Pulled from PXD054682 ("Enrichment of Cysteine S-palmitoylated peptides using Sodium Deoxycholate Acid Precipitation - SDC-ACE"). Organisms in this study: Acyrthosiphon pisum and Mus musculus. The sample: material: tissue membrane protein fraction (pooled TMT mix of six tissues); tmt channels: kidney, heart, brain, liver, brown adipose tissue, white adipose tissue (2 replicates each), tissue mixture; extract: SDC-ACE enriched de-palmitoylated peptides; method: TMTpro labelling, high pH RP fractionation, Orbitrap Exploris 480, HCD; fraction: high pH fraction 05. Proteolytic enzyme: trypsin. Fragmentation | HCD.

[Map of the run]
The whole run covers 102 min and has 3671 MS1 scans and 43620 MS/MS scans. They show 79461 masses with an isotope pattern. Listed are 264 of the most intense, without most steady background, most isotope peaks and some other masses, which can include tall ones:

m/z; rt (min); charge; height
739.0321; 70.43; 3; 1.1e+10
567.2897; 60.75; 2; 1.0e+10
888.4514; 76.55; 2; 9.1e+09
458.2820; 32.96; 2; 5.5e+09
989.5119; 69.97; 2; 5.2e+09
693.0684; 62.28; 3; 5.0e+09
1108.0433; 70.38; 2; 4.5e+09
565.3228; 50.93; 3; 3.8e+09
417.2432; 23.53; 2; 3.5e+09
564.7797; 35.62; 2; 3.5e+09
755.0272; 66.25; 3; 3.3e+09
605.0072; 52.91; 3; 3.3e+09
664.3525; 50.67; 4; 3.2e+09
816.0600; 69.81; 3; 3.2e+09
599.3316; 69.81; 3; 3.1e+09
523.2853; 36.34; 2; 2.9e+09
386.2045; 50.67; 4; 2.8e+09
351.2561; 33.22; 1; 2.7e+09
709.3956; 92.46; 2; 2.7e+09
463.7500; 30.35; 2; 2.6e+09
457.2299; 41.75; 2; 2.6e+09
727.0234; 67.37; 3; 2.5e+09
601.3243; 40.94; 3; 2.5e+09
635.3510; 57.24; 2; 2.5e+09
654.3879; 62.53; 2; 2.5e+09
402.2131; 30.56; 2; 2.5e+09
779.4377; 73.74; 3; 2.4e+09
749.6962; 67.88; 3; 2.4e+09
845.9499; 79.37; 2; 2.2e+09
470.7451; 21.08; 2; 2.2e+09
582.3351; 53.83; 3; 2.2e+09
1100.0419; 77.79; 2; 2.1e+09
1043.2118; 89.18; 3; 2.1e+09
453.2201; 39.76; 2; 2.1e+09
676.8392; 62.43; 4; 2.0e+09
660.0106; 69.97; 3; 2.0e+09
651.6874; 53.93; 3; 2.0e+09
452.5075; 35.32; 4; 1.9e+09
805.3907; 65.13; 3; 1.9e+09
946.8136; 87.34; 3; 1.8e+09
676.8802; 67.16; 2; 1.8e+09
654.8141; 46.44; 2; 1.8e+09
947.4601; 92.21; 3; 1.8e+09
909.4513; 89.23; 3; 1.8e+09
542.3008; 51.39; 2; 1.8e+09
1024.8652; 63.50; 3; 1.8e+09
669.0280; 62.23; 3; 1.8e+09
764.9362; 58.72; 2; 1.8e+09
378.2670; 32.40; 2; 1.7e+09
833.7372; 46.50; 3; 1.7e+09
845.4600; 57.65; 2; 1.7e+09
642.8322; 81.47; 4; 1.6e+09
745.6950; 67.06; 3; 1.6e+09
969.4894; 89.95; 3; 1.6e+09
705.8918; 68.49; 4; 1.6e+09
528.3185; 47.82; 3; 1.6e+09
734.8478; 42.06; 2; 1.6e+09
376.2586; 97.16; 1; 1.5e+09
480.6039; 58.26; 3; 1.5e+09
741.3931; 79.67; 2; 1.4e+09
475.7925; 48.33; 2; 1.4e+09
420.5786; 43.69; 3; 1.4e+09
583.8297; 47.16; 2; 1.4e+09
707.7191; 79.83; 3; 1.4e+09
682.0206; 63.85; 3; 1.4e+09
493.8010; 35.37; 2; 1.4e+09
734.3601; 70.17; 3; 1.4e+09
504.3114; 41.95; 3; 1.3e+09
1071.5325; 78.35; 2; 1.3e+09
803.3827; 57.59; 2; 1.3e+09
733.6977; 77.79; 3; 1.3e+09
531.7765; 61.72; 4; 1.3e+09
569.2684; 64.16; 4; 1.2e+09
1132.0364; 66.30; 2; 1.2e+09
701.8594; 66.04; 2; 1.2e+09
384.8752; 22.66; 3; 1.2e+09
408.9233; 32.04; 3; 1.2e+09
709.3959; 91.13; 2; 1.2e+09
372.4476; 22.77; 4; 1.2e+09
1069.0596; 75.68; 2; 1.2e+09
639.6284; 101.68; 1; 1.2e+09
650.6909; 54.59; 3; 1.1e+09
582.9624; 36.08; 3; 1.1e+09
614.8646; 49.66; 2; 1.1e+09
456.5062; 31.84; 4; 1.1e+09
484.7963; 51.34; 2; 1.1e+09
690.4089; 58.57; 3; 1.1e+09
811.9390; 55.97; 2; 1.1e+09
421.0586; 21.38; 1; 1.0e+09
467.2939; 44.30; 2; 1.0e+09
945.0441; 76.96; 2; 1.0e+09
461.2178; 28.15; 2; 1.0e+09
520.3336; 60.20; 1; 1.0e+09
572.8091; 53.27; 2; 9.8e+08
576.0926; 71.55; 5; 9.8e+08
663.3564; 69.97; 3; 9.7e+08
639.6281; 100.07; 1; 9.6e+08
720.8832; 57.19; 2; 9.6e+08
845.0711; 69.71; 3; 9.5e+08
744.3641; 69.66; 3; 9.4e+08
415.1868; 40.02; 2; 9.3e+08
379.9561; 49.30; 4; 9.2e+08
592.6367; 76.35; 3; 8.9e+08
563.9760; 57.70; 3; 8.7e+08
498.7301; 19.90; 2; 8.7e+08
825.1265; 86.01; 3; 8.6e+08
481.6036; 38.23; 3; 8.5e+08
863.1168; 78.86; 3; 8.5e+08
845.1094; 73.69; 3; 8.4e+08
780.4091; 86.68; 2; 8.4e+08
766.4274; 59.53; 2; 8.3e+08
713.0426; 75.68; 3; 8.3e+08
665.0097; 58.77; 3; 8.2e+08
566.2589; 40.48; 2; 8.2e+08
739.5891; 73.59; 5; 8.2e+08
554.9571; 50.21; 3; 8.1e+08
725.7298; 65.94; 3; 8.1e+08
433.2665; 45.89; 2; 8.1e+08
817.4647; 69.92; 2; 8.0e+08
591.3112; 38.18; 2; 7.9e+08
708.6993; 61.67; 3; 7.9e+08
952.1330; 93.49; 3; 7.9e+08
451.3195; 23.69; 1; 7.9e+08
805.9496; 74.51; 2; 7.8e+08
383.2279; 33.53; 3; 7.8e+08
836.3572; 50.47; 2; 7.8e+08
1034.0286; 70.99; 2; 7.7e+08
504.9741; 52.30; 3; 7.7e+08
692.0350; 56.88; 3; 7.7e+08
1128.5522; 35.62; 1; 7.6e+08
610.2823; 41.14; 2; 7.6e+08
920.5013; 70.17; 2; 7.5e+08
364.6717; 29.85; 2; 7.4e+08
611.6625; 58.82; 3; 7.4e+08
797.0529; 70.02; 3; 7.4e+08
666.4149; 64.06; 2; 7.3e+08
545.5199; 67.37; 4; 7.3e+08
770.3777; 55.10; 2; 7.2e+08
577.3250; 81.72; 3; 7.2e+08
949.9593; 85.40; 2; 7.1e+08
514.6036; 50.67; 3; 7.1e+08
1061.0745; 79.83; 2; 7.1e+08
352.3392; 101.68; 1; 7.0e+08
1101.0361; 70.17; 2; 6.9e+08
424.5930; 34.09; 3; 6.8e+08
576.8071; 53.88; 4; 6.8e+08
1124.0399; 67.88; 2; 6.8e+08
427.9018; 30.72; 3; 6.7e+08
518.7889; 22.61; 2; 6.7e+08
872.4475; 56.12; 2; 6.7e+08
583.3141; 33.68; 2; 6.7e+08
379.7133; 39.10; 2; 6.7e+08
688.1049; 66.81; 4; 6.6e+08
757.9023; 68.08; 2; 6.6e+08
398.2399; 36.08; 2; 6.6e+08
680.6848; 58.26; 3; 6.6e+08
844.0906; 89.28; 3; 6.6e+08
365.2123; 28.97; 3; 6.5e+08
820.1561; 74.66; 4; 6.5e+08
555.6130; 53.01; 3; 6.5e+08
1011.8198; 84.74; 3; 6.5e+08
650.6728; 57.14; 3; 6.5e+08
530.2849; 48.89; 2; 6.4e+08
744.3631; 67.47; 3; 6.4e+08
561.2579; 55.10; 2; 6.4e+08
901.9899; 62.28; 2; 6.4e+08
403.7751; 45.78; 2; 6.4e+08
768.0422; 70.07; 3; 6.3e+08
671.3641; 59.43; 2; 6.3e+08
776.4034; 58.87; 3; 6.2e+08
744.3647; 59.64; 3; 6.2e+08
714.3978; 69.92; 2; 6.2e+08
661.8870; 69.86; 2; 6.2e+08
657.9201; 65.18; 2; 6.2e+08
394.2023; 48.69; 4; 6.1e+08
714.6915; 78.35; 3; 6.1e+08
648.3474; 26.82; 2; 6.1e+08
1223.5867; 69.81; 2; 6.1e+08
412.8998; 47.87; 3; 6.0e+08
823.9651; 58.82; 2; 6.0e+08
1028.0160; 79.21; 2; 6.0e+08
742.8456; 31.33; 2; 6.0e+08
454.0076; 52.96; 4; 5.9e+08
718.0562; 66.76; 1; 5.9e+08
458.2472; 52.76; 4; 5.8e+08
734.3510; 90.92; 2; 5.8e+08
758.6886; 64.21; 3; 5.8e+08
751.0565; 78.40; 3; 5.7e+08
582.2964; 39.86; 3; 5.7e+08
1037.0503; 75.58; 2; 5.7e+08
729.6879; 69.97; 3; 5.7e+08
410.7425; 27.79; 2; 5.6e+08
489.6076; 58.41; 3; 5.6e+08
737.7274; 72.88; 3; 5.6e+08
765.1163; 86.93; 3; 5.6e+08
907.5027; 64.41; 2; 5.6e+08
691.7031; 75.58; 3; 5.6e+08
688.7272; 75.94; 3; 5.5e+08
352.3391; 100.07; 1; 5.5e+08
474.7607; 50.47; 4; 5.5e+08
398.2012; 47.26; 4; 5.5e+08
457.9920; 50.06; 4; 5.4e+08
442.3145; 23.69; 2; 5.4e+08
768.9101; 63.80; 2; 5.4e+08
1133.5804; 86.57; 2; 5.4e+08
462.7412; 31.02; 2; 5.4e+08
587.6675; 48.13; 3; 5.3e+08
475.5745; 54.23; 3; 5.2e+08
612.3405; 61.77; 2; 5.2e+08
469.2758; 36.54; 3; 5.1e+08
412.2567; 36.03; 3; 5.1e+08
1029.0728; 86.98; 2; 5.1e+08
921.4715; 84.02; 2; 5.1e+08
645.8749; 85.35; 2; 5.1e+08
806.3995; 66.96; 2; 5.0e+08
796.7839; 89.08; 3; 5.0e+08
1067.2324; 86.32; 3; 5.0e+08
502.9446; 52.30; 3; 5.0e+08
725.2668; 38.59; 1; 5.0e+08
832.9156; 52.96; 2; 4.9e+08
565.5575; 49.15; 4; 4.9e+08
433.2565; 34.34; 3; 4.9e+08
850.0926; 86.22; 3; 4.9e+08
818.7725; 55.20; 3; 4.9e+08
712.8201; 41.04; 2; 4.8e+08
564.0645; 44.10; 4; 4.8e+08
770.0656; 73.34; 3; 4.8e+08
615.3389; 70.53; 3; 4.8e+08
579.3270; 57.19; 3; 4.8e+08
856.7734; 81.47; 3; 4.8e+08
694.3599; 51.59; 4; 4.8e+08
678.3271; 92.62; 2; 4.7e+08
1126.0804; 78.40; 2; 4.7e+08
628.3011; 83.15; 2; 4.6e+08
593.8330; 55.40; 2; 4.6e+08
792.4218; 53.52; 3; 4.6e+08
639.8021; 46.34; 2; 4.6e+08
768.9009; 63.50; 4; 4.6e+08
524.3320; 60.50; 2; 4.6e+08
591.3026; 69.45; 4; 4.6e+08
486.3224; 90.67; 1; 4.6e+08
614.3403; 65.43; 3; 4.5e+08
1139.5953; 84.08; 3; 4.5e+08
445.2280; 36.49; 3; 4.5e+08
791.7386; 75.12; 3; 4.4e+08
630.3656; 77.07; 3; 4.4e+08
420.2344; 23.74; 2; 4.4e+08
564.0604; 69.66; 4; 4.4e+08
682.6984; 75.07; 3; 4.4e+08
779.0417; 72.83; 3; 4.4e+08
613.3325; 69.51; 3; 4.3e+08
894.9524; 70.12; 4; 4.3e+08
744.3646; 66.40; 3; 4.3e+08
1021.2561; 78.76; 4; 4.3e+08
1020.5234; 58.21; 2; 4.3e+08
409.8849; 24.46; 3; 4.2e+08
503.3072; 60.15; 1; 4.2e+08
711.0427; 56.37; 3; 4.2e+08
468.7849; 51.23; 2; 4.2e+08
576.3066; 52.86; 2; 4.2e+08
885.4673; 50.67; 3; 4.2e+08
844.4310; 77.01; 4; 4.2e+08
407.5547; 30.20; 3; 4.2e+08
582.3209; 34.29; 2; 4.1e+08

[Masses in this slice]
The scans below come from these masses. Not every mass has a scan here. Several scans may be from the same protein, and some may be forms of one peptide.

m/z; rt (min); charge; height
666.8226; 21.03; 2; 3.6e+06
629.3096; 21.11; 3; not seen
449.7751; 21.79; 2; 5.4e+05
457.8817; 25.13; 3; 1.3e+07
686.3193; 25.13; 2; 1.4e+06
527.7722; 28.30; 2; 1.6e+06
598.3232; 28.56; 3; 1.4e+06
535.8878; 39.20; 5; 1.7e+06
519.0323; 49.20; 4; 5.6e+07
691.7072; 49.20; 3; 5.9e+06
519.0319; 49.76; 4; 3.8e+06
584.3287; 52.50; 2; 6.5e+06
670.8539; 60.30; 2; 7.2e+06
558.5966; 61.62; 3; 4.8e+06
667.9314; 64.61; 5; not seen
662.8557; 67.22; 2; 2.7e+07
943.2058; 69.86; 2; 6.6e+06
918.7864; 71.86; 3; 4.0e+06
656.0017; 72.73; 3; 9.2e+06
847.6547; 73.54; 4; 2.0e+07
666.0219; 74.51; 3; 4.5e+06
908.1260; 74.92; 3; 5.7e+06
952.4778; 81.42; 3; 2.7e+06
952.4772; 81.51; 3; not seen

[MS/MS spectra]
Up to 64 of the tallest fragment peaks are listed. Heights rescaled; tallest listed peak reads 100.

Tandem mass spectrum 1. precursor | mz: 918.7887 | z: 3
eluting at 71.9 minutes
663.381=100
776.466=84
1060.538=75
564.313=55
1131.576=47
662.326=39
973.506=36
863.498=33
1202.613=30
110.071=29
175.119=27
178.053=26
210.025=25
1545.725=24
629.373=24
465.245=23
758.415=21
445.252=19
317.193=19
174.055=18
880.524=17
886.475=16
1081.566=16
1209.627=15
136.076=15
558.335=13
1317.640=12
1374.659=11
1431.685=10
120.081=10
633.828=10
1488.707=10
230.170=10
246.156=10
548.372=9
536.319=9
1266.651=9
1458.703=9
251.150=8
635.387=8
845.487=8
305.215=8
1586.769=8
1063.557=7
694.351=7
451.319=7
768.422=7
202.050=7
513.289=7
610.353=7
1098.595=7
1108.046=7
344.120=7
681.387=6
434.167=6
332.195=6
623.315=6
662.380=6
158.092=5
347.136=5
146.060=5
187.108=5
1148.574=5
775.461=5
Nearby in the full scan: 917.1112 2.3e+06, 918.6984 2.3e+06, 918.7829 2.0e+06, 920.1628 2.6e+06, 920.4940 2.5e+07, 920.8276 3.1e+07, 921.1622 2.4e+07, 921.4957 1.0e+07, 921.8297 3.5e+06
Matches:
* [+304.2071]-C[+57.0215]VVLSW[+31.9898]QGGGGDAASSQEALQAAR (confidence 0.90)
From: Trafficking protein particle complex subunit 11 (Trappc11, B2RXC1)
Peak labels:
175.119	y1 +R
246.156	y2 +A
317.193	y3 +A
445.252	y4 +Q
558.335	y5 +L
629.373	y6 +A
758.415	y7 +E
886.475	y8 +Q
973.506	y9 +S
1060.538	y10 +S
1131.576	y11 +A
1202.613	y12 +A
1317.640	y13 +D
1374.659	y14 +G
1431.685	y15 +G
1488.707	y16 +G
1545.725	y17 +G
465.245	b1 +[+304.2071]-C[+57.0215]
564.313	b2 +V
663.381	b3 +V
776.466	b4 +L
863.498	b5 +S
1081.566	b6 +W[+31.9898]
1209.627	b7 +Q
1266.651	b8 +G
158.092	y1-NH3
845.487	b5-H2O
1063.557	b6-H2O
536.319	a2
635.387	a3
347.136	internal-W[+31.9898]Q
434.167	internal-SW[+31.9898]Q
305.215	cleaved tag

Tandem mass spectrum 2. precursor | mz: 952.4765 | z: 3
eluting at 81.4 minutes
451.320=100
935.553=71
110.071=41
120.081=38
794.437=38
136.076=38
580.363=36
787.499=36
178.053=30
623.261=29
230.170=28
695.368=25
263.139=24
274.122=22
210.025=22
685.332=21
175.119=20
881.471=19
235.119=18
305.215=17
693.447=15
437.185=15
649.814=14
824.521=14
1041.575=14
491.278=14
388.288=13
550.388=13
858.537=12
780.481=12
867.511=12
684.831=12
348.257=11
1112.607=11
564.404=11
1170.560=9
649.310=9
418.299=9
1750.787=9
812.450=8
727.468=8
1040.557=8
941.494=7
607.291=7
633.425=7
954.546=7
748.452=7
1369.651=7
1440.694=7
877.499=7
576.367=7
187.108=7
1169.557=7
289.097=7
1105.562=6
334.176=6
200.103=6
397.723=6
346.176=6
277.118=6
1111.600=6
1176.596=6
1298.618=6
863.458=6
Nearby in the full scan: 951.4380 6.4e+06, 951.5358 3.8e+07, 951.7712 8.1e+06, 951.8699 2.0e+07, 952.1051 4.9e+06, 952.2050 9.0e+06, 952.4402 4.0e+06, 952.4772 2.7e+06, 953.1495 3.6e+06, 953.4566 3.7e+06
Matches:
* [+304.2071]-FNEVSC[+57.0215]QQAAIQAYEDM[+15.9949]VK[+304.2071] (confidence 0.90)
From: Ferroptosis suppressor protein 1 (Aifm2, Q8BUE4)
Peak labels:
451.320	y1 +K[+304.2071]
550.388	y2 +V
812.450	y4 +DM[+15.9949]
941.494	y5 +E
695.368	b3 +[+304.2071]-FNE
794.437	b4 +V
881.471	b5 +S
1169.557	b7 +C[+57.0215]Q
633.425	y3-CH4SO
748.452	y4-CH4SO
397.723	y4-H2O^2+
877.499	y5-CH4SO
1040.557	y6-CH4SO
1111.600	y7-CH4SO
863.458	b5-H2O
120.081	imm F
136.076	imm Y
305.215	cleaved tag
1170.560	b7 iso1

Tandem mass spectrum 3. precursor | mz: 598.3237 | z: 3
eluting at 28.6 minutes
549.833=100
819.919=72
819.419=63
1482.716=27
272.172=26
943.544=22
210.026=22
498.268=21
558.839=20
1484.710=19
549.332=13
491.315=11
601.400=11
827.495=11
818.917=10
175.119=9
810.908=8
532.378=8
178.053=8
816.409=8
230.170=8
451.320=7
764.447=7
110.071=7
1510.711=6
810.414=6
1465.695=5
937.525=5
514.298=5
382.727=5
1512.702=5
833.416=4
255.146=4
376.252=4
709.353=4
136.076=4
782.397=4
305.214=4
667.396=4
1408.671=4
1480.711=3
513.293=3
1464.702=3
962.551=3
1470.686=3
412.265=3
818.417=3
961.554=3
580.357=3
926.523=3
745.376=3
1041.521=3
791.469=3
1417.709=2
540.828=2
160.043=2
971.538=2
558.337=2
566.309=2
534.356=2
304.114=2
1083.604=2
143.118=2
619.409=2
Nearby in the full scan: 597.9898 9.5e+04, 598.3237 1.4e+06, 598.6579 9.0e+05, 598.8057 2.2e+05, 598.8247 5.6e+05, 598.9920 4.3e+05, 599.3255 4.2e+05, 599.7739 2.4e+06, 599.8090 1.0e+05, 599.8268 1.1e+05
Matches:
* [+304.2071]-ASC[+57.0215]SSSTGGSK[+304.2071]R (confidence 0.90)
From: Glycogen [starch] synthase, muscle (Gys1, Q9Z1E4)
Peak labels:
175.119	y1 +R
1083.604	y8
1417.709	y11 +SC[+57.0215]S
709.353	y11^2+
376.252	b1 +[+304.2071]-A
791.469	y5-NH3
305.214	cleaved tag

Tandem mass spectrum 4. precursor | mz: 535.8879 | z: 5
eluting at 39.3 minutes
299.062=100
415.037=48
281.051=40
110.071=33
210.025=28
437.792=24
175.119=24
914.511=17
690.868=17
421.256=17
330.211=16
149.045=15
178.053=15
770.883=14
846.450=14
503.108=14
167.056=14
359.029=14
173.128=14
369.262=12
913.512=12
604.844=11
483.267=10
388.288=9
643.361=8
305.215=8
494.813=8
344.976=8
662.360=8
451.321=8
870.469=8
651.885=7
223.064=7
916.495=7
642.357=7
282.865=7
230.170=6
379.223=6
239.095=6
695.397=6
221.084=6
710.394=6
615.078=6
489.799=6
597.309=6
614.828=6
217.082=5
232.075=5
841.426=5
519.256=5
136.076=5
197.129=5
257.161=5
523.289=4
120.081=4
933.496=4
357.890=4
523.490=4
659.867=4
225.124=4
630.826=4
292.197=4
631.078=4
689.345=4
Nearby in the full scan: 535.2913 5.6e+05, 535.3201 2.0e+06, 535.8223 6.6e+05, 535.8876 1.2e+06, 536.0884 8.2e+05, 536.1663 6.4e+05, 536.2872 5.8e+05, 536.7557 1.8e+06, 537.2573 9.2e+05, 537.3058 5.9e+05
Matches:
* [+304.2071]-K[+304.2071]HNM[+15.9949]C[+57.0215]GDTEEEK[+304.2071]IR (confidence 0.99)
From: Glutathione S-transferase Mu 5 (Gstm5, P48774)
Peak labels:
175.119	y1 +R
489.799	y5^2+
604.844	y7^2+ +TE
662.360	y8^2+ +D
690.868	y9^2+ +G
770.883	y10^2+ +C[+57.0215]
369.262	b1^2+ +[+304.2071]-K[+304.2071]
437.792	b2^2+ +H
292.197	b2^3+
494.813	b3^2+ +N
330.211	b3^3+
379.223	b4^3+ +M[+15.9949]
110.071	imm H
305.215	cleaved tag

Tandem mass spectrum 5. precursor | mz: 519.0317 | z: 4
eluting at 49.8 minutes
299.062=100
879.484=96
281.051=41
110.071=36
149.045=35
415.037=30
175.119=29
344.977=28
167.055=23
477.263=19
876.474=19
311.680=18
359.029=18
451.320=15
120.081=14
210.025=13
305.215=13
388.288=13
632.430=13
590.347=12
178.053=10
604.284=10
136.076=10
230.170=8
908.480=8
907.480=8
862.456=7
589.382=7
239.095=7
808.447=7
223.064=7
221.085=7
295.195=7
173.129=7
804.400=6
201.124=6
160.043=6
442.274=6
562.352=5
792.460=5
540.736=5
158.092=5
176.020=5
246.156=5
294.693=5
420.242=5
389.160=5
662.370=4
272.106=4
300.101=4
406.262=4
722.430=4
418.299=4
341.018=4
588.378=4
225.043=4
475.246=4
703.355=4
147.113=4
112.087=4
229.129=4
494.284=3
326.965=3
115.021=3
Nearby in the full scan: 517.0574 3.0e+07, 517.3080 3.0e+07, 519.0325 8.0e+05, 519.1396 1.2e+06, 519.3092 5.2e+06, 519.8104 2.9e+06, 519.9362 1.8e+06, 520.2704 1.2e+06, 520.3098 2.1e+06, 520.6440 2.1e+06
Matches:
* [+304.2071]-DGLC[+57.0215]SK[+304.2071]TVEYHR (confidence 0.99)
From: Keratinocyte-associated transmembrane protein 2 (Kct2, Q8K201) (or a close relative)
Peak labels:
175.119	y1 +R
475.246	y3 +YH
604.284	y4 +E
703.355	y5 +V
804.400	y6 +T
662.370	y8^2+ +SK[+304.2071]
420.242	b1 +[+304.2071]-D
477.263	b2 +G
590.347	b3 +L
158.092	y1-NH3
562.352	a3
110.071	imm H
112.087	imm R-NH3
136.076	imm Y
305.215	cleaved tag

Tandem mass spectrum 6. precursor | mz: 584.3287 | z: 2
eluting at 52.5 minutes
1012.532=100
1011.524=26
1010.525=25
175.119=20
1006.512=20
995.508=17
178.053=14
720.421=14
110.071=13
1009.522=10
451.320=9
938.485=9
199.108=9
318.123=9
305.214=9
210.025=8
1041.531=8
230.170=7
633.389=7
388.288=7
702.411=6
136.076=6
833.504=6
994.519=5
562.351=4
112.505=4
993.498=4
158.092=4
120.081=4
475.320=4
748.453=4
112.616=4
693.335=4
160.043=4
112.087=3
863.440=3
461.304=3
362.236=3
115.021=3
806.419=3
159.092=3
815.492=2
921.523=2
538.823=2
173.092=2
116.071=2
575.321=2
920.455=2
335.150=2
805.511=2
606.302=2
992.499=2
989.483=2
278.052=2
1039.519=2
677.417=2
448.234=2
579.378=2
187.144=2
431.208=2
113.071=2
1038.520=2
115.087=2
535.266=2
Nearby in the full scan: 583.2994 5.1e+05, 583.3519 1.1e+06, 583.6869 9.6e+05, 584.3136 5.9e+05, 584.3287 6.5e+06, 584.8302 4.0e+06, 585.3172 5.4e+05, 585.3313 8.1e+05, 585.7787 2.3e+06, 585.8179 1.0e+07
Matches:
* [+304.2071]-GLSANM[+15.9949]VR (confidence 0.90)
From: Piwi-like protein 2 (Piwil2, Q8CDG1)
Peak labels:
175.119	y1 +R
535.266	y4 +NM[+15.9949]V
606.302	y5 +A
693.335	y6 +S
806.419	y7 +L
362.236	b1 +[+304.2071]-G
475.320	b2 +L
562.351	b3 +S
633.389	b4 +A
158.092	y1-NH3
575.321	precursor-H2O^2+
112.087	imm R-NH3
305.214	cleaved tag

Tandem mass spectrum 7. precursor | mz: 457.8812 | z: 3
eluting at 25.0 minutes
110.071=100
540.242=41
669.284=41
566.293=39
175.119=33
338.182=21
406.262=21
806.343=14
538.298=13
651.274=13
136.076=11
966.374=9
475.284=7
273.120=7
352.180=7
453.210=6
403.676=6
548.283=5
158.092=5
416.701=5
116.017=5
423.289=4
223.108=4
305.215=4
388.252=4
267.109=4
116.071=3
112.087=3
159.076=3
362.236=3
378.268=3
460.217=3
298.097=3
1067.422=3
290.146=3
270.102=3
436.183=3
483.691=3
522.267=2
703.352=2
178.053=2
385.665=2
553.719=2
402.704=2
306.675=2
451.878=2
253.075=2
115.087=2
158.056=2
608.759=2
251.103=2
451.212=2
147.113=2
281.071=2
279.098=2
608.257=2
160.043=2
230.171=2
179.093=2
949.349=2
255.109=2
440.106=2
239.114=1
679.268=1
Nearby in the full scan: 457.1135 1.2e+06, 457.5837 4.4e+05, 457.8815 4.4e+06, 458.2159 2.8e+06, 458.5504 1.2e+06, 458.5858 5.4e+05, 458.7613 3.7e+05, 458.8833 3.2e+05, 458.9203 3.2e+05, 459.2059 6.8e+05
Matches:
* [+304.2071]-TC[+57.0215]HESYDR (confidence 0.99)
From: Mannosyl-oligosaccharide 1,2-alpha-mannosidase IB (Man1a2, P39098)
Peak labels:
175.119	y1 +R
290.146	y2 +D
453.210	y3 +Y
540.242	y4 +S
669.284	y5 +E
806.343	y6 +H
403.676	y6^2+
966.374	y7 +C[+57.0215]
483.691	y7^2+
406.262	b1 +[+304.2071]-T
566.293	b2 +C[+57.0215]
703.352	b3 +H
352.180	b3^2+
416.701	b4^2+ +E
460.217	b5^2+ +S
158.092	y1-NH3
273.120	y2-NH3
436.183	y3-NH3
651.274	y5-H2O
949.349	y7-NH3
548.283	b2-H2O
451.212	b5-H2O^2+
378.268	a1
538.298	a2
451.878	precursor-H2O^3+
223.108	internal-SY-CO
239.114	internal-HE-CO
251.103	internal-SY
267.109	internal-HE
270.102	internal-C[+57.0215]H-CO
279.098	internal-YD
298.097	internal-C[+57.0215]H
110.071	imm H
112.087	imm R-NH3
136.076	imm Y
305.215	cleaved tag

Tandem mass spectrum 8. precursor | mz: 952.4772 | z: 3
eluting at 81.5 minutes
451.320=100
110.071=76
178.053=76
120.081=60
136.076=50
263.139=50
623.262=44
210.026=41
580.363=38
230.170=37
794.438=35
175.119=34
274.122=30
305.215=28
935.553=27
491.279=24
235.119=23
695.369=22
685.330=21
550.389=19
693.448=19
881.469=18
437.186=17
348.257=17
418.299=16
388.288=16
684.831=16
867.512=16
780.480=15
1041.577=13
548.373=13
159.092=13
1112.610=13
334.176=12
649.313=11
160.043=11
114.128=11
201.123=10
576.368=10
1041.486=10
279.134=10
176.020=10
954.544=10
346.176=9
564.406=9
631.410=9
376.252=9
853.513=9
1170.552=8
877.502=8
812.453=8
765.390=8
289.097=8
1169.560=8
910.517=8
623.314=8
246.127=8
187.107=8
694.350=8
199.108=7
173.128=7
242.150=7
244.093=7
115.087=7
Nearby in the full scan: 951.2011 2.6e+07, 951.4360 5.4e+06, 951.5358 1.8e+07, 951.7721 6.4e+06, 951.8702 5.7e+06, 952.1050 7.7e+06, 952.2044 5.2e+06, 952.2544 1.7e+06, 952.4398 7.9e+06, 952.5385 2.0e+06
Same precursor as scan 2 and at about the same time. The peaks in common include that scan's b3, b4, b5, b7, y1, y2 and y4.
Matches:
* [+304.2071]-FNEVSC[+57.0215]QQAAIQAYEDM[+15.9949]VK[+304.2071] (confidence 0.90)
From: Ferroptosis suppressor protein 1 (Aifm2, Q8BUE4)
Peak labels:
451.320	y1 +K[+304.2071]
550.389	y2 +V
812.453	y4 +DM[+15.9949]
695.369	b3 +[+304.2071]-FNE
794.438	b4 +V
881.469	b5 +S
1169.560	b7 +C[+57.0215]Q
877.502	y5-CH4SO
120.081	imm F
136.076	imm Y
305.215	cleaved tag

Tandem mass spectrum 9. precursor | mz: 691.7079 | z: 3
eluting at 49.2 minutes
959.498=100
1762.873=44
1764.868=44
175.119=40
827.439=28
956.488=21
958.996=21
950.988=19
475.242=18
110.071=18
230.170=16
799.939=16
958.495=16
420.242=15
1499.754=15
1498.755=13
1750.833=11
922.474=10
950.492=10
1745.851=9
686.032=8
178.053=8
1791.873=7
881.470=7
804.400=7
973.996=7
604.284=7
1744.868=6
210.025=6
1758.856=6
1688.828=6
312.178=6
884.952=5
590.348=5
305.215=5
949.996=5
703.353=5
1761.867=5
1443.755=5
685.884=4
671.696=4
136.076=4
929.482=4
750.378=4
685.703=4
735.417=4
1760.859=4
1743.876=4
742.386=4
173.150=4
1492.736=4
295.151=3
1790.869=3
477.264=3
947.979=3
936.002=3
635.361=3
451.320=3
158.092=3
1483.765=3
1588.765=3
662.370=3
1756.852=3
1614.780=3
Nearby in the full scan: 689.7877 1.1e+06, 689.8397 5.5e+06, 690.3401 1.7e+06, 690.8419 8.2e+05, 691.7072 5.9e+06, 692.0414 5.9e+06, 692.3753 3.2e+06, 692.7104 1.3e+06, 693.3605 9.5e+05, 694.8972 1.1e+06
Same neutral mass as scan 5, at another charge. Recurring here: that scan's b2, b3, y1, y3, y4, y5, y6 and y8^2+.
Matches:
* [+304.2071]-DGLC[+57.0215]SK[+304.2071]TVEYHR (confidence 0.99)
From: Keratinocyte-associated transmembrane protein 2 (Kct2, Q8K201) (or a close relative)
Peak labels:
175.119	y1 +R
312.178	y2 +H
475.242	y3 +Y
604.284	y4 +E
703.353	y5 +V
804.400	y6 +T
662.370	y8^2+ +SK[+304.2071]
1483.765	y9 +C[+57.0215]
742.386	y9^2+
827.439	y11^2+ +GL
420.242	b1 +[+304.2071]-D
477.264	b2 +G
590.348	b3 +L
750.378	b4 +C[+57.0215]
635.361	b6^2+ +SK[+304.2071]
685.884	b7^2+ +T
735.417	b8^2+ +V
799.939	b9^2+ +E
881.470	b10^2+ +Y
949.996	b11^2+ +H
158.092	y1-NH3
295.151	y2-NH3
685.703	precursor-H2O^3+
686.032	precursor-NH3^3+
110.071	imm H
136.076	imm Y
305.215	cleaved tag
950.492	b11^2+ iso1
950.988	b11^2+ iso2

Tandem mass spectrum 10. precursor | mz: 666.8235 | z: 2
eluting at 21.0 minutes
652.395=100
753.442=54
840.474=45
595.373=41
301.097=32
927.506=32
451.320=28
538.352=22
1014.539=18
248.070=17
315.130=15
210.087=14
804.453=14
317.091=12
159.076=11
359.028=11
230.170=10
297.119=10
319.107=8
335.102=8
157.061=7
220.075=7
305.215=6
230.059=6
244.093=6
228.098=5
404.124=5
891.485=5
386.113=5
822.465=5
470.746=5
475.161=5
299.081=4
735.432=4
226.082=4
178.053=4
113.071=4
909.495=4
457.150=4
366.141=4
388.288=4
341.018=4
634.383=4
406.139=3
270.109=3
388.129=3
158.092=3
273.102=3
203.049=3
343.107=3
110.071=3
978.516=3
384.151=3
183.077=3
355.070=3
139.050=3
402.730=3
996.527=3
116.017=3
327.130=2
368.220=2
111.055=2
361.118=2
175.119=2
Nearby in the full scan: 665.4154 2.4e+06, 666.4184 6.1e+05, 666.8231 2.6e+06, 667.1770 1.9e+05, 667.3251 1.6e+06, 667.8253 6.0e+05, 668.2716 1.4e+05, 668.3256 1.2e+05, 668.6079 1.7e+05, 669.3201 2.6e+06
Matches:
* ASC[+57.0215]SSSTGGSK[+304.2071] (confidence 0.99)
From: Glycogen [starch] synthase, muscle (Gys1, Q9Z1E4)
Peak labels:
451.320	y1 +K[+304.2071]
538.352	y2 +S
595.373	y3 +G
652.395	y4 +G
753.442	y5 +T
840.474	y6 +S
927.506	y7 +S
1014.539	y8 +S
159.076	b2 +AS
319.107	b3 +C[+57.0215]
406.139	b4 +S
634.383	y4-H2O
735.432	y5-H2O
368.220	y5-H2O^2+
822.465	y6-H2O
909.495	y7-H2O
996.527	y8-H2O
301.097	b3-H2O
388.129	b4-H2O
475.161	b5-H2O
220.075	internal-SC[+57.0215]-CO
230.059	internal-SC[+57.0215]-H2O
248.070	internal-SC[+57.0215]
317.091	internal-SC[+57.0215]S-H2O
335.102	internal-SC[+57.0215]S
305.215	cleaved tag

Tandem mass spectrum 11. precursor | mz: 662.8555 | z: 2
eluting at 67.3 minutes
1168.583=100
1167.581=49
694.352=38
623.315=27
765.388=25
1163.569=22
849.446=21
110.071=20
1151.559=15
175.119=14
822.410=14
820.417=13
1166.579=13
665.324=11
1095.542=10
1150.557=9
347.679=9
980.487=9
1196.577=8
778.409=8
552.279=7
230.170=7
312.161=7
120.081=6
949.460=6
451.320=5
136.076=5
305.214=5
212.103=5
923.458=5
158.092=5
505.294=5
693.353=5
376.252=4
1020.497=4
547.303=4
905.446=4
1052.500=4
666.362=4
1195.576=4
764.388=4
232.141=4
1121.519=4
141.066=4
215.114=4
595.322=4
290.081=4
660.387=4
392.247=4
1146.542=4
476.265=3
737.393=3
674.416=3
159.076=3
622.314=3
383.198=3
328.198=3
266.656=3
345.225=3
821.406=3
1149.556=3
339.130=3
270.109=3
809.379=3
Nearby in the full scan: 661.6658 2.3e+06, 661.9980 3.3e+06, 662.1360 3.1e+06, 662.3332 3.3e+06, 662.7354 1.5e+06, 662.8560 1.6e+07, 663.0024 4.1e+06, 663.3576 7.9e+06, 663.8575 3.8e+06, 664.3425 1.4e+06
Matches:
* [+304.2071]-AEC[+57.0215]LAMLGR (confidence 0.99)
From: DnaJ homolog subfamily C member 7 (Dnajc7, Q9QYI3)
Peak labels:
175.119	y1 +R
232.141	y2 +G
345.225	y3 +L
476.265	y4 +M
547.303	y5 +A
660.387	y6 +L
820.417	y7 +C[+57.0215]
949.460	y8 +E
376.252	b1 +[+304.2071]-A
505.294	b2 +E
665.324	b3 +C[+57.0215]
778.409	b4 +L
849.446	b5 +A
980.487	b6 +M
158.092	y1-NH3
215.114	y2-NH3
328.198	y3-NH3
305.214	cleaved tag

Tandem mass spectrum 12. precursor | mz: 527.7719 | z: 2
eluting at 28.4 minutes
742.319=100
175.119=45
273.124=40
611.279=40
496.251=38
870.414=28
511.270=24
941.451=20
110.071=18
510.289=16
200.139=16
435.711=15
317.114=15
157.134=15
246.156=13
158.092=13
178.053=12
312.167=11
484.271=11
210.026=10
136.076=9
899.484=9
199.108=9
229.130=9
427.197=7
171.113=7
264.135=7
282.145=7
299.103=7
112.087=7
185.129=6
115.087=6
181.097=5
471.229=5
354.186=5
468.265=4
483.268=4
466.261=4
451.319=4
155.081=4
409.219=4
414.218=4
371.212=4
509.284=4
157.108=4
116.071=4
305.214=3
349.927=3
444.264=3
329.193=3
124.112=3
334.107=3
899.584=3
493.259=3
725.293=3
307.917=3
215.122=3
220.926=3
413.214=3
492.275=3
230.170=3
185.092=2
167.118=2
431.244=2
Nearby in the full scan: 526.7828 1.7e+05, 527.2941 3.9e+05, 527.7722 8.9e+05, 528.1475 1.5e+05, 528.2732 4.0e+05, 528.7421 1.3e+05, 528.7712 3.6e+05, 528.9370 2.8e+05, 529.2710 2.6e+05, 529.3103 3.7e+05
Matches: no confident match

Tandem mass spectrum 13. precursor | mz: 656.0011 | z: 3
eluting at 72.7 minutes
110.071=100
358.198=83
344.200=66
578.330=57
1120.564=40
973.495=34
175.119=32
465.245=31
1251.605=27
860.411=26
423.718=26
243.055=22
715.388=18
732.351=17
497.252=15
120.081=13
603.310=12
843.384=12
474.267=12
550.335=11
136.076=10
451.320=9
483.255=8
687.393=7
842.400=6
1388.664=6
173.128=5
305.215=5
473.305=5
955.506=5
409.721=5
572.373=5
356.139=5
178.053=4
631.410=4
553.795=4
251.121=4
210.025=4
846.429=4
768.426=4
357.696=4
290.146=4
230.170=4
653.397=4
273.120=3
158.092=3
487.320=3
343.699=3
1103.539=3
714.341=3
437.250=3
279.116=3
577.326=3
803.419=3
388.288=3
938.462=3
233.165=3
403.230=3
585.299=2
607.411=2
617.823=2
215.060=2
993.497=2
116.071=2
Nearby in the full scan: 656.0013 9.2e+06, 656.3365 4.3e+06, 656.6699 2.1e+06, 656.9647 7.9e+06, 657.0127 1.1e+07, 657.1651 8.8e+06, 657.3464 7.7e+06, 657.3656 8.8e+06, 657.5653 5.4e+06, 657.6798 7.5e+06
Matches:
* [+304.2071]-C[+57.0215]LHMFLQEEAIDR (confidence 0.99)
From: Sorting nexin-12 (Snx12, O70493)
Peak labels:
175.119	y1 +R
290.146	y2 +D
403.230	y3 +I
474.267	y4 +A
603.310	y5 +E
732.351	y6 +E
860.411	y7 +Q
973.495	y8 +L
1120.564	y9 +F
1251.605	y10 +M
1388.664	y11 +H
465.245	b1 +[+304.2071]-C[+57.0215]
578.330	b2 +L
715.388	b3 +H
358.198	b3^2+
846.429	b4 +M
423.718	b4^2+
993.497	b5 +F
497.252	b5^2+
553.795	b6^2+ +L
617.823	b7^2+ +Q
158.092	y1-NH3
273.120	y2-NH3
585.299	y5-H2O
714.341	y6-H2O
842.400	y7-H2O
843.384	y7-NH3
1103.539	y9-NH3
437.250	a1
550.335	a2
687.393	a3
251.121	internal-MF-CO
279.116	internal-MF
110.071	imm H
120.081	imm F
305.215	cleaved tag

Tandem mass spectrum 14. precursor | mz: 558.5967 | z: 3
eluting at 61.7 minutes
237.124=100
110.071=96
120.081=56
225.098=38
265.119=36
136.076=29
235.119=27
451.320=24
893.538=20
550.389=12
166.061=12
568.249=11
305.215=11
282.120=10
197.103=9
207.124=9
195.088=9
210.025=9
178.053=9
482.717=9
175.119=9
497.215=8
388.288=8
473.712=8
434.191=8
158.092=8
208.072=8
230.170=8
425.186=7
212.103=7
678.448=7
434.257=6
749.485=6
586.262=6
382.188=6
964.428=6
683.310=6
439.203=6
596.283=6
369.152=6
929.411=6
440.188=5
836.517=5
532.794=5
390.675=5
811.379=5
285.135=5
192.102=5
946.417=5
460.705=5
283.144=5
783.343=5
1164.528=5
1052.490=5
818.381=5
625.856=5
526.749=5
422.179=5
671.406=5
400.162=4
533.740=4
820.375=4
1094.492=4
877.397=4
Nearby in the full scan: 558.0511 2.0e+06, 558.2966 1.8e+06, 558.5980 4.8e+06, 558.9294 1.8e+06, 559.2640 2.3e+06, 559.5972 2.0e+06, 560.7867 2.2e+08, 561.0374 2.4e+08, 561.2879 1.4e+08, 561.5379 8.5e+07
Matches: unassigned

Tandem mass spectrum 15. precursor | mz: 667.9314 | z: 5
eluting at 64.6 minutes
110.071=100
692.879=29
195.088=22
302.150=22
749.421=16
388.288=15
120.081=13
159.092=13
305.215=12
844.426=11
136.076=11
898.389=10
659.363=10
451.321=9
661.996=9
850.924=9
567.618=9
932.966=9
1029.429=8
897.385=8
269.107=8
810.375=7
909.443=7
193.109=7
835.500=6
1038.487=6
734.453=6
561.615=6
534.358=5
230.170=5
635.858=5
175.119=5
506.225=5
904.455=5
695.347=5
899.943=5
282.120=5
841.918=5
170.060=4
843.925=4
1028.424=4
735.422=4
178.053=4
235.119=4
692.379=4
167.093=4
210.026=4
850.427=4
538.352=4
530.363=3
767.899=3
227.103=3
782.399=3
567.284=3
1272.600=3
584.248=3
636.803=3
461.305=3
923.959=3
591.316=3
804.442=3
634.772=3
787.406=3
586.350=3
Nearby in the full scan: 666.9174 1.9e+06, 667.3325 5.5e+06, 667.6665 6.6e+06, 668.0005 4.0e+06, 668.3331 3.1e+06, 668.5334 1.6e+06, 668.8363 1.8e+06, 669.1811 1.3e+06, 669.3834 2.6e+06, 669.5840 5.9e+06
Matches:
* HMALAK[+304.2071]AFPDHFTYEPHEVDATQGYR (confidence 0.90)
From: Glycogen [starch] synthase, muscle (Gys1, Q9Z1E4)
Peak labels:
175.119	y1 +R
695.347	y6
810.375	y7 +D
909.443	y8 +V
1038.487	y9 +E
1272.600	y11 +PH
636.803	y11^2+
269.107	b2 +HM
591.316	b13^3+
110.071	imm H
120.081	imm F
136.076	imm Y
305.215	cleaved tag

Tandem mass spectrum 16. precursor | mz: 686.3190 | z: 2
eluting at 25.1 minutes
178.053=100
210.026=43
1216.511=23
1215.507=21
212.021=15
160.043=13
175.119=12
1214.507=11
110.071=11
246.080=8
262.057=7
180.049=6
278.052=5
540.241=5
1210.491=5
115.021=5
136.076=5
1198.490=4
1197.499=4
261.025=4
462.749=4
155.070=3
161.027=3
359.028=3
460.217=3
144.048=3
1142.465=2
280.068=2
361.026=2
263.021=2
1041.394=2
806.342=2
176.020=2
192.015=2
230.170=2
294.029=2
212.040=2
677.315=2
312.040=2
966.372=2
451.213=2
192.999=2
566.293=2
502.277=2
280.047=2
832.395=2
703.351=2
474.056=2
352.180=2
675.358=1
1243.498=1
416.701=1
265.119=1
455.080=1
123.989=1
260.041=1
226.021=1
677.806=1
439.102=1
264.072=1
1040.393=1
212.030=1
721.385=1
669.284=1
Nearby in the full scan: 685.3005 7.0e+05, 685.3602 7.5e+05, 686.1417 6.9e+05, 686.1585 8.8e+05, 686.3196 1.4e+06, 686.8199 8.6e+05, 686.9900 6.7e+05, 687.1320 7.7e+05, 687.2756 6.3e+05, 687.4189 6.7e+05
The same neutral mass as scan 7, in a different charge state and at about the same time. Recurring here: scan 7's b3, b4^2+, b5^2+, y1, y4, y5, y6 and y7.
Matches:
* [+304.2071]-TC[+57.0215]HESYDR (confidence 0.90)
From: Mannosyl-oligosaccharide 1,2-alpha-mannosidase IB (Man1a2, P39098)
Peak labels:
175.119	y1 +R
540.241	y4 +SYD
669.284	y5 +E
806.342	y6 +H
966.372	y7 +C[+57.0215]
566.293	b2 +[+304.2071]-TC[+57.0215]
703.351	b3 +H
832.395	b4 +E
416.701	b4^2+
460.217	b5^2+ +S
451.213	b5-H2O^2+
675.358	a3
677.315	precursor-H2O^2+
677.806	precursor-NH3^2+
110.071	imm H
136.076	imm Y

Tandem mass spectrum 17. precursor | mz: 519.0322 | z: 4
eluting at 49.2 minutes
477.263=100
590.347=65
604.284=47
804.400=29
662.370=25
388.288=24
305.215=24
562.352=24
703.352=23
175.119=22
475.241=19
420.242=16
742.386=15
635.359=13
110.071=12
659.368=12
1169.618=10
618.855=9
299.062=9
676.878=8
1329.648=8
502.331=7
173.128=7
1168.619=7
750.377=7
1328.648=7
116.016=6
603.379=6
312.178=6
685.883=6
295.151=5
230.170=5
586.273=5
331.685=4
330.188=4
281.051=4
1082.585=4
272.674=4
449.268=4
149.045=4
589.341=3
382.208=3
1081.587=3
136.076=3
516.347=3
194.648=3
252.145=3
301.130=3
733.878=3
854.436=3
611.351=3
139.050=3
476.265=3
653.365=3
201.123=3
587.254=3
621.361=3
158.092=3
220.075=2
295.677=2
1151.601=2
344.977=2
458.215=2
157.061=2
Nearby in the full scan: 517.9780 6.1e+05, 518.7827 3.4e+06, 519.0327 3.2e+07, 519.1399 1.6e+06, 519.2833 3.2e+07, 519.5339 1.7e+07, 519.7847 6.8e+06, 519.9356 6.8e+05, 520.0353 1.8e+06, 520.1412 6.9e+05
Same precursor as scan 5. Shared peaks include that scan's b2, b3, y1, y3, y4, y5, y6 and y8^2+.
Matches:
* [+304.2071]-DGLC[+57.0215]SK[+304.2071]TVEYHR (confidence 0.99)
From: Keratinocyte-associated transmembrane protein 2 (Kct2, Q8K201) (or a close relative)
Peak labels:
175.119	y1 +R
312.178	y2 +H
475.241	y3 +Y
604.284	y4 +E
703.352	y5 +V
804.400	y6 +T
618.855	y7^2+ +K[+304.2071]
662.370	y8^2+ +S
742.386	y9^2+ +C[+57.0215]
420.242	b1 +[+304.2071]-D
477.263	b2 +G
590.347	b3 +L
750.377	b4 +C[+57.0215]
635.359	b6^2+ +SK[+304.2071]
685.883	b7^2+ +T
158.092	y1-NH3
295.151	y2-NH3
458.215	y3-NH3
586.273	y4-H2O
587.254	y4-NH3
653.365	y8-H2O^2+
733.878	y9-NH3^2+
676.878	b7-H2O^2+
449.268	a2
562.352	a3
173.128	internal-TV-CO
201.123	internal-TV
301.130	internal-YH
110.071	imm H
136.076	imm Y
305.215	cleaved tag

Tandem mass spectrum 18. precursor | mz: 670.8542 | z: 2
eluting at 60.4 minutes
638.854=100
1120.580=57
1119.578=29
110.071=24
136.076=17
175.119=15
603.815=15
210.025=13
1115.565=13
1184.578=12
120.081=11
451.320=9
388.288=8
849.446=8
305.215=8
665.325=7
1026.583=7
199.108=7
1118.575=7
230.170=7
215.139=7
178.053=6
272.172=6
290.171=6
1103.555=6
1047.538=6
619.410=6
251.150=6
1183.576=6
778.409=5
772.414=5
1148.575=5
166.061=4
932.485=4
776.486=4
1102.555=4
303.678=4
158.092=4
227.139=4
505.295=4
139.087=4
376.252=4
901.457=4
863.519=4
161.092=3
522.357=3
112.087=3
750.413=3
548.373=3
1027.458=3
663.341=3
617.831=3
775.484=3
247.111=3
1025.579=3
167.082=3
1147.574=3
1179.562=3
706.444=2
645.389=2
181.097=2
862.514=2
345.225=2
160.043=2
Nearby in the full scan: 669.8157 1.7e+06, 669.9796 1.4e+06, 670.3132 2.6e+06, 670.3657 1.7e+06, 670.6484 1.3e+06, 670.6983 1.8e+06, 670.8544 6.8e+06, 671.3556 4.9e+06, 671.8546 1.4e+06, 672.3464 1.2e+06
Relative to scan 11, this peptide measures about 16.00 Da heavier. Recurring here: scan 11's b1, b2, b3, b4, b5, y1 and y3.
Matches:
* [+304.2071]-AEC[+57.0215]LAM[+15.9949]LGR (confidence 0.90)
From: DnaJ homolog subfamily C member 7 (Dnajc7, Q9QYI3)
Peak labels:
175.119	y1 +R
345.225	y3 +LG
376.252	b1 +[+304.2071]-A
505.295	b2 +E
665.325	b3 +C[+57.0215]
778.409	b4 +L
849.446	b5 +A
158.092	y1-NH3
772.414	y7-CH4SO
901.457	y8-CH4SO
932.485	b6-CH4SO
1148.575	b8-H2O
750.413	a4
638.854	precursor-CH4SO^2+
112.087	imm R-NH3
305.215	cleaved tag

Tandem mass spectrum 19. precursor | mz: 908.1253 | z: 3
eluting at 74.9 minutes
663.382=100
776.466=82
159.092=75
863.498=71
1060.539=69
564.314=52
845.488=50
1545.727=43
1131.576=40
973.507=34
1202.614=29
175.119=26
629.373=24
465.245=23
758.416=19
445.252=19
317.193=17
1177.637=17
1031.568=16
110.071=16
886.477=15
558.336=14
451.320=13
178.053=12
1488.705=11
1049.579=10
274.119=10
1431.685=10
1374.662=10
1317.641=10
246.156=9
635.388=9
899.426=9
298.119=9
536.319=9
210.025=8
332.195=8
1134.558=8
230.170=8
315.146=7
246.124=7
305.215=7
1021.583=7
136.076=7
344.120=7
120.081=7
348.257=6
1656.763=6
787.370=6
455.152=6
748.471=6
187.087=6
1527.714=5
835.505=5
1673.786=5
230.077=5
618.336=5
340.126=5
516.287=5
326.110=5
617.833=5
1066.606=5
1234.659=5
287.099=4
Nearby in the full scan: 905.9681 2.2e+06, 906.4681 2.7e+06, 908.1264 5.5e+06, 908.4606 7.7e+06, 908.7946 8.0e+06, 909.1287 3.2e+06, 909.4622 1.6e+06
Compared with scan 1, this peptide measures about 31.99 Da lighter. Shared peaks include scan 1's y10, y11, y12, y13, y14, y15, y16 and y17. Shifted by that mass: scan 1's b6 to 1049.579, b7 to 1177.637, b8 to 1234.659.
Matches:
* [+304.2071]-C[+57.0215]VVLSWQGGGGDAASSQEALQAAR (confidence 0.99)
From: Trafficking protein particle complex subunit 11 (Trappc11, B2RXC1)
Peak labels:
175.119	y1 +R
246.156	y2 +A
317.193	y3 +A
445.252	y4 +Q
558.336	y5 +L
629.373	y6 +A
758.416	y7 +E
886.477	y8 +Q
973.507	y9 +S
1060.539	y10 +S
1131.576	y11 +A
1202.614	y12 +A
1317.641	y13 +D
1374.662	y14 +G
1431.685	y15 +G
1488.705	y16 +G
1545.727	y17 +G
1673.786	y18 +Q
465.245	b1 +[+304.2071]-C[+57.0215]
564.314	b2 +V
663.382	b3 +V
776.466	b4 +L
863.498	b5 +S
1049.579	b6 +W
1177.637	b7 +Q
1234.659	b8 +G
1527.714	y17-H2O
1656.763	y18-NH3
845.488	b5-H2O
1031.568	b6-H2O
536.319	a2
635.388	a3
748.471	a4
835.505	a5
1021.583	a6
230.077	internal-GGD
246.124	internal-SW-CO
274.119	internal-SW
287.099	internal-GGGD
315.146	internal-WQ
159.092	imm W
305.215	cleaved tag

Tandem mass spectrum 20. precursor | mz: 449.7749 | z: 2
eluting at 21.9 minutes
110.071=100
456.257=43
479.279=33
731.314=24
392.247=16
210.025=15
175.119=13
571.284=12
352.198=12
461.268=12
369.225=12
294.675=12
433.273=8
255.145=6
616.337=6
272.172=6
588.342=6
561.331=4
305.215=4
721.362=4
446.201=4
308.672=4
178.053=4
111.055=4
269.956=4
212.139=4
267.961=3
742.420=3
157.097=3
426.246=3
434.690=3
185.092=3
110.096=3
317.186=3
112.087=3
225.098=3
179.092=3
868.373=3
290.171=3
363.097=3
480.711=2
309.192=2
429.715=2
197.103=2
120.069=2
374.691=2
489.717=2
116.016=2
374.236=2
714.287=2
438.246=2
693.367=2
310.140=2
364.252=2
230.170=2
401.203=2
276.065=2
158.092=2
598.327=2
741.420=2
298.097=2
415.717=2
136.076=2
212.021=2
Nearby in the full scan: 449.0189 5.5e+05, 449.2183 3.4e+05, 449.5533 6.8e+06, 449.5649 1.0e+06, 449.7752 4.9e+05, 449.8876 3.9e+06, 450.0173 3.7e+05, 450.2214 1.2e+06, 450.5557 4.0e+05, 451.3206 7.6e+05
Matches: unassigned
Several fragments fit a peptide of similar m/z: [+304.2071]-SSHC[+57.0215]DSPPR, charge 3, m/z 449.55; its peaks: y1 175.119, y2 272.172, y3 369.225, y4 456.257, b2 479.279, y5 571.284, b3 616.337, y6 731.314, y7 868.373

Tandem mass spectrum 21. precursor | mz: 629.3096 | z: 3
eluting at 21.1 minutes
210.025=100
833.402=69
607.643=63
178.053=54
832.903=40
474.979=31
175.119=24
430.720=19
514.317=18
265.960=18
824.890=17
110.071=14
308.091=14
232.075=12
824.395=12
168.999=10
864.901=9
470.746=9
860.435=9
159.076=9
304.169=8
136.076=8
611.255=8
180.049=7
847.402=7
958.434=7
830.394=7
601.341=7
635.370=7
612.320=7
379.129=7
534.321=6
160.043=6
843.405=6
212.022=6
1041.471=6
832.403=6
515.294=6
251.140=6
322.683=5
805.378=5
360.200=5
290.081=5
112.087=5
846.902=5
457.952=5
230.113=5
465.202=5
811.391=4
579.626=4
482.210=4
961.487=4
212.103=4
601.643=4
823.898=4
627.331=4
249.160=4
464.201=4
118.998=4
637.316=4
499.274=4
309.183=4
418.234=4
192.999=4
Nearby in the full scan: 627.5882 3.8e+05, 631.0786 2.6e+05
Matches:
* [+304.2071]-TQTQM[+15.9949]DSEQRGQR isolated at M+1 (confidence 0.65)
* something else (confidence 0.35)
From: Membrane-associated phosphatidylinositol transfer protein 2 (Pitpnm2, Q6ZPQ6), if the peptide is right
Peak labels:
175.119	y1 +R
360.200	y3 +GQ
322.683	y5^2+ +QR
860.435	y7 +SE
430.720	y7^2+
534.321	b2 +[+304.2071]-TQ
635.370	b3 +T
499.274	y4-NH3
627.331	y5-NH3
843.405	y7-NH3
958.434	y8-NH3
961.487	b6-CH4SO
846.902	b12-H2O^2+
607.643	precursor-CH4SO^3+
112.087	imm R-NH3
847.402	b12-H2O^2+ iso1

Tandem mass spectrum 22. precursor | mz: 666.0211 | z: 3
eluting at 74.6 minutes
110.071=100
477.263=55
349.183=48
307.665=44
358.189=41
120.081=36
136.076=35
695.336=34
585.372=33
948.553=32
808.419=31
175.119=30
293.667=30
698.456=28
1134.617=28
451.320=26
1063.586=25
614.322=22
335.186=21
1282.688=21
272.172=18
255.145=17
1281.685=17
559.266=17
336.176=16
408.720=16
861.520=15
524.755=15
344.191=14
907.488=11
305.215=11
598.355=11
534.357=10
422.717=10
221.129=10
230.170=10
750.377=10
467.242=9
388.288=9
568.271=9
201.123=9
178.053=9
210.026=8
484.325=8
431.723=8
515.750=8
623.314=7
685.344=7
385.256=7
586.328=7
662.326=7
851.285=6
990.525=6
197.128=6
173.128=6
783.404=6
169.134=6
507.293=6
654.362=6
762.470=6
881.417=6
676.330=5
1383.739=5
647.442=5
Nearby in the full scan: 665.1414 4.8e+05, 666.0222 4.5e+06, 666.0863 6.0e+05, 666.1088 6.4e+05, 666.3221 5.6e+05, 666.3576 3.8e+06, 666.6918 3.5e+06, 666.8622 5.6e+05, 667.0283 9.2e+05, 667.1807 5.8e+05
Matches:
* [+304.2071]-GDHTFADSYITVLPR (confidence 0.99)
From: Membrane-associated phosphatidylinositol transfer protein 2 (Pitpnm2, Q6ZPQ6)
Peak labels:
175.119	y1 +R
272.172	y2 +P
385.256	y3 +L
484.325	y4 +V
585.372	y5 +T
698.456	y6 +I
861.520	y7 +Y
948.553	y8 +S
1063.586	y9 +D
1134.617	y10 +A
1281.685	y11 +F
477.263	b2 +[+304.2071]-GD
614.322	b3 +H
307.665	b3^2+
358.189	b4^2+ +T
431.723	b5^2+ +F
467.242	b6^2+ +A
524.755	b7^2+ +D
568.271	b8^2+ +S
255.145	y2-NH3
349.183	b4-H2O^2+
422.717	b5-H2O^2+
515.750	b7-H2O^2+
559.266	b8-H2O^2+
586.328	a3
173.128	internal-TV-CO
201.123	internal-TV
110.071	imm H
120.081	imm F
136.076	imm Y
305.215	cleaved tag
1282.688	y11 iso1

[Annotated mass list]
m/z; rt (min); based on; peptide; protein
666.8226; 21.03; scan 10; ASC[+57.0215]SSSTGGSK[+304.2071]; Gys1
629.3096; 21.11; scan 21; [+304.2071]-TQTQM[+15.9949]DSEQRGQR isolated at M+1 (uncertain); Pitpnm2, if the peptide is right
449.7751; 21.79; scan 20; unknown; -
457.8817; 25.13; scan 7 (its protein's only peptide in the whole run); [+304.2071]-TC[+57.0215]HESYDR; Man1a2 (rests on one peptide)
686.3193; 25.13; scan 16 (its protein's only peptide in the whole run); [+304.2071]-TC[+57.0215]HESYDR; Man1a2 (rests on one peptide)
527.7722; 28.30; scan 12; unknown; -
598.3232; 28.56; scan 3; [+304.2071]-ASC[+57.0215]SSSTGGSK[+304.2071]R; Gys1
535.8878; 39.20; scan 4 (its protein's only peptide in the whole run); [+304.2071]-K[+304.2071]HNM[+15.9949]C[+57.0215]GDTEEEK[+304.2071]IR; Gstm5 (rests on one peptide)
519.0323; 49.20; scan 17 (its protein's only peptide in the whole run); [+304.2071]-DGLC[+57.0215]SK[+304.2071]TVEYHR; Kct2 (or a close relative) (rests on one peptide)
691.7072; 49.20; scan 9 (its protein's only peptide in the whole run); [+304.2071]-DGLC[+57.0215]SK[+304.2071]TVEYHR; Kct2 (or a close relative) (rests on one peptide)
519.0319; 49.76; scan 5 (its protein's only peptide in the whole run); [+304.2071]-DGLC[+57.0215]SK[+304.2071]TVEYHR; Kct2 (or a close relative) (rests on one peptide)
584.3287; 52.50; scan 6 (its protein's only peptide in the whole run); [+304.2071]-GLSANM[+15.9949]VR; Piwil2 (rests on one peptide)
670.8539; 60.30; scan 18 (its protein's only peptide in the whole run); [+304.2071]-AEC[+57.0215]LAM[+15.9949]LGR; Dnajc7 (rests on one peptide)
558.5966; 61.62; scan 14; unknown; -
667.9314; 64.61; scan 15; HMALAK[+304.2071]AFPDHFTYEPHEVDATQGYR; Gys1
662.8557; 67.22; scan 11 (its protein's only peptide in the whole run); [+304.2071]-AEC[+57.0215]LAMLGR; Dnajc7 (rests on one peptide)
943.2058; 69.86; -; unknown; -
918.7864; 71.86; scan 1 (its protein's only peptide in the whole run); [+304.2071]-C[+57.0215]VVLSW[+31.9898]QGGGGDAASSQEALQAAR; Trappc11 (rests on one peptide)
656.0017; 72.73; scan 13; [+304.2071]-C[+57.0215]LHMFLQEEAIDR; Snx12
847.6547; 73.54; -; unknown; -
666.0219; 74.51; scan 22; [+304.2071]-GDHTFADSYITVLPR; Pitpnm2
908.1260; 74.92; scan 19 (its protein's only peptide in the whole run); [+304.2071]-C[+57.0215]VVLSWQGGGGDAASSQEALQAAR; Trappc11 (rests on one peptide)
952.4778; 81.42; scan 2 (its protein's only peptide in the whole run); [+304.2071]-FNEVSC[+57.0215]QQAAIQAYEDM[+15.9949]VK[+304.2071]; Aifm2 (rests on one peptide)
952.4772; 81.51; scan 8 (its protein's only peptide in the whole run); [+304.2071]-FNEVSC[+57.0215]QQAAIQAYEDM[+15.9949]VK[+304.2071]; Aifm2 (rests on one peptide)

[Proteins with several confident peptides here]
- Scans 3, 10 and 15: 3 peptides of Glycogen [starch] synthase, muscle (Gys1, Q9Z1E4). These scans cover residues 610-635 and 697-708 of its 738 residues.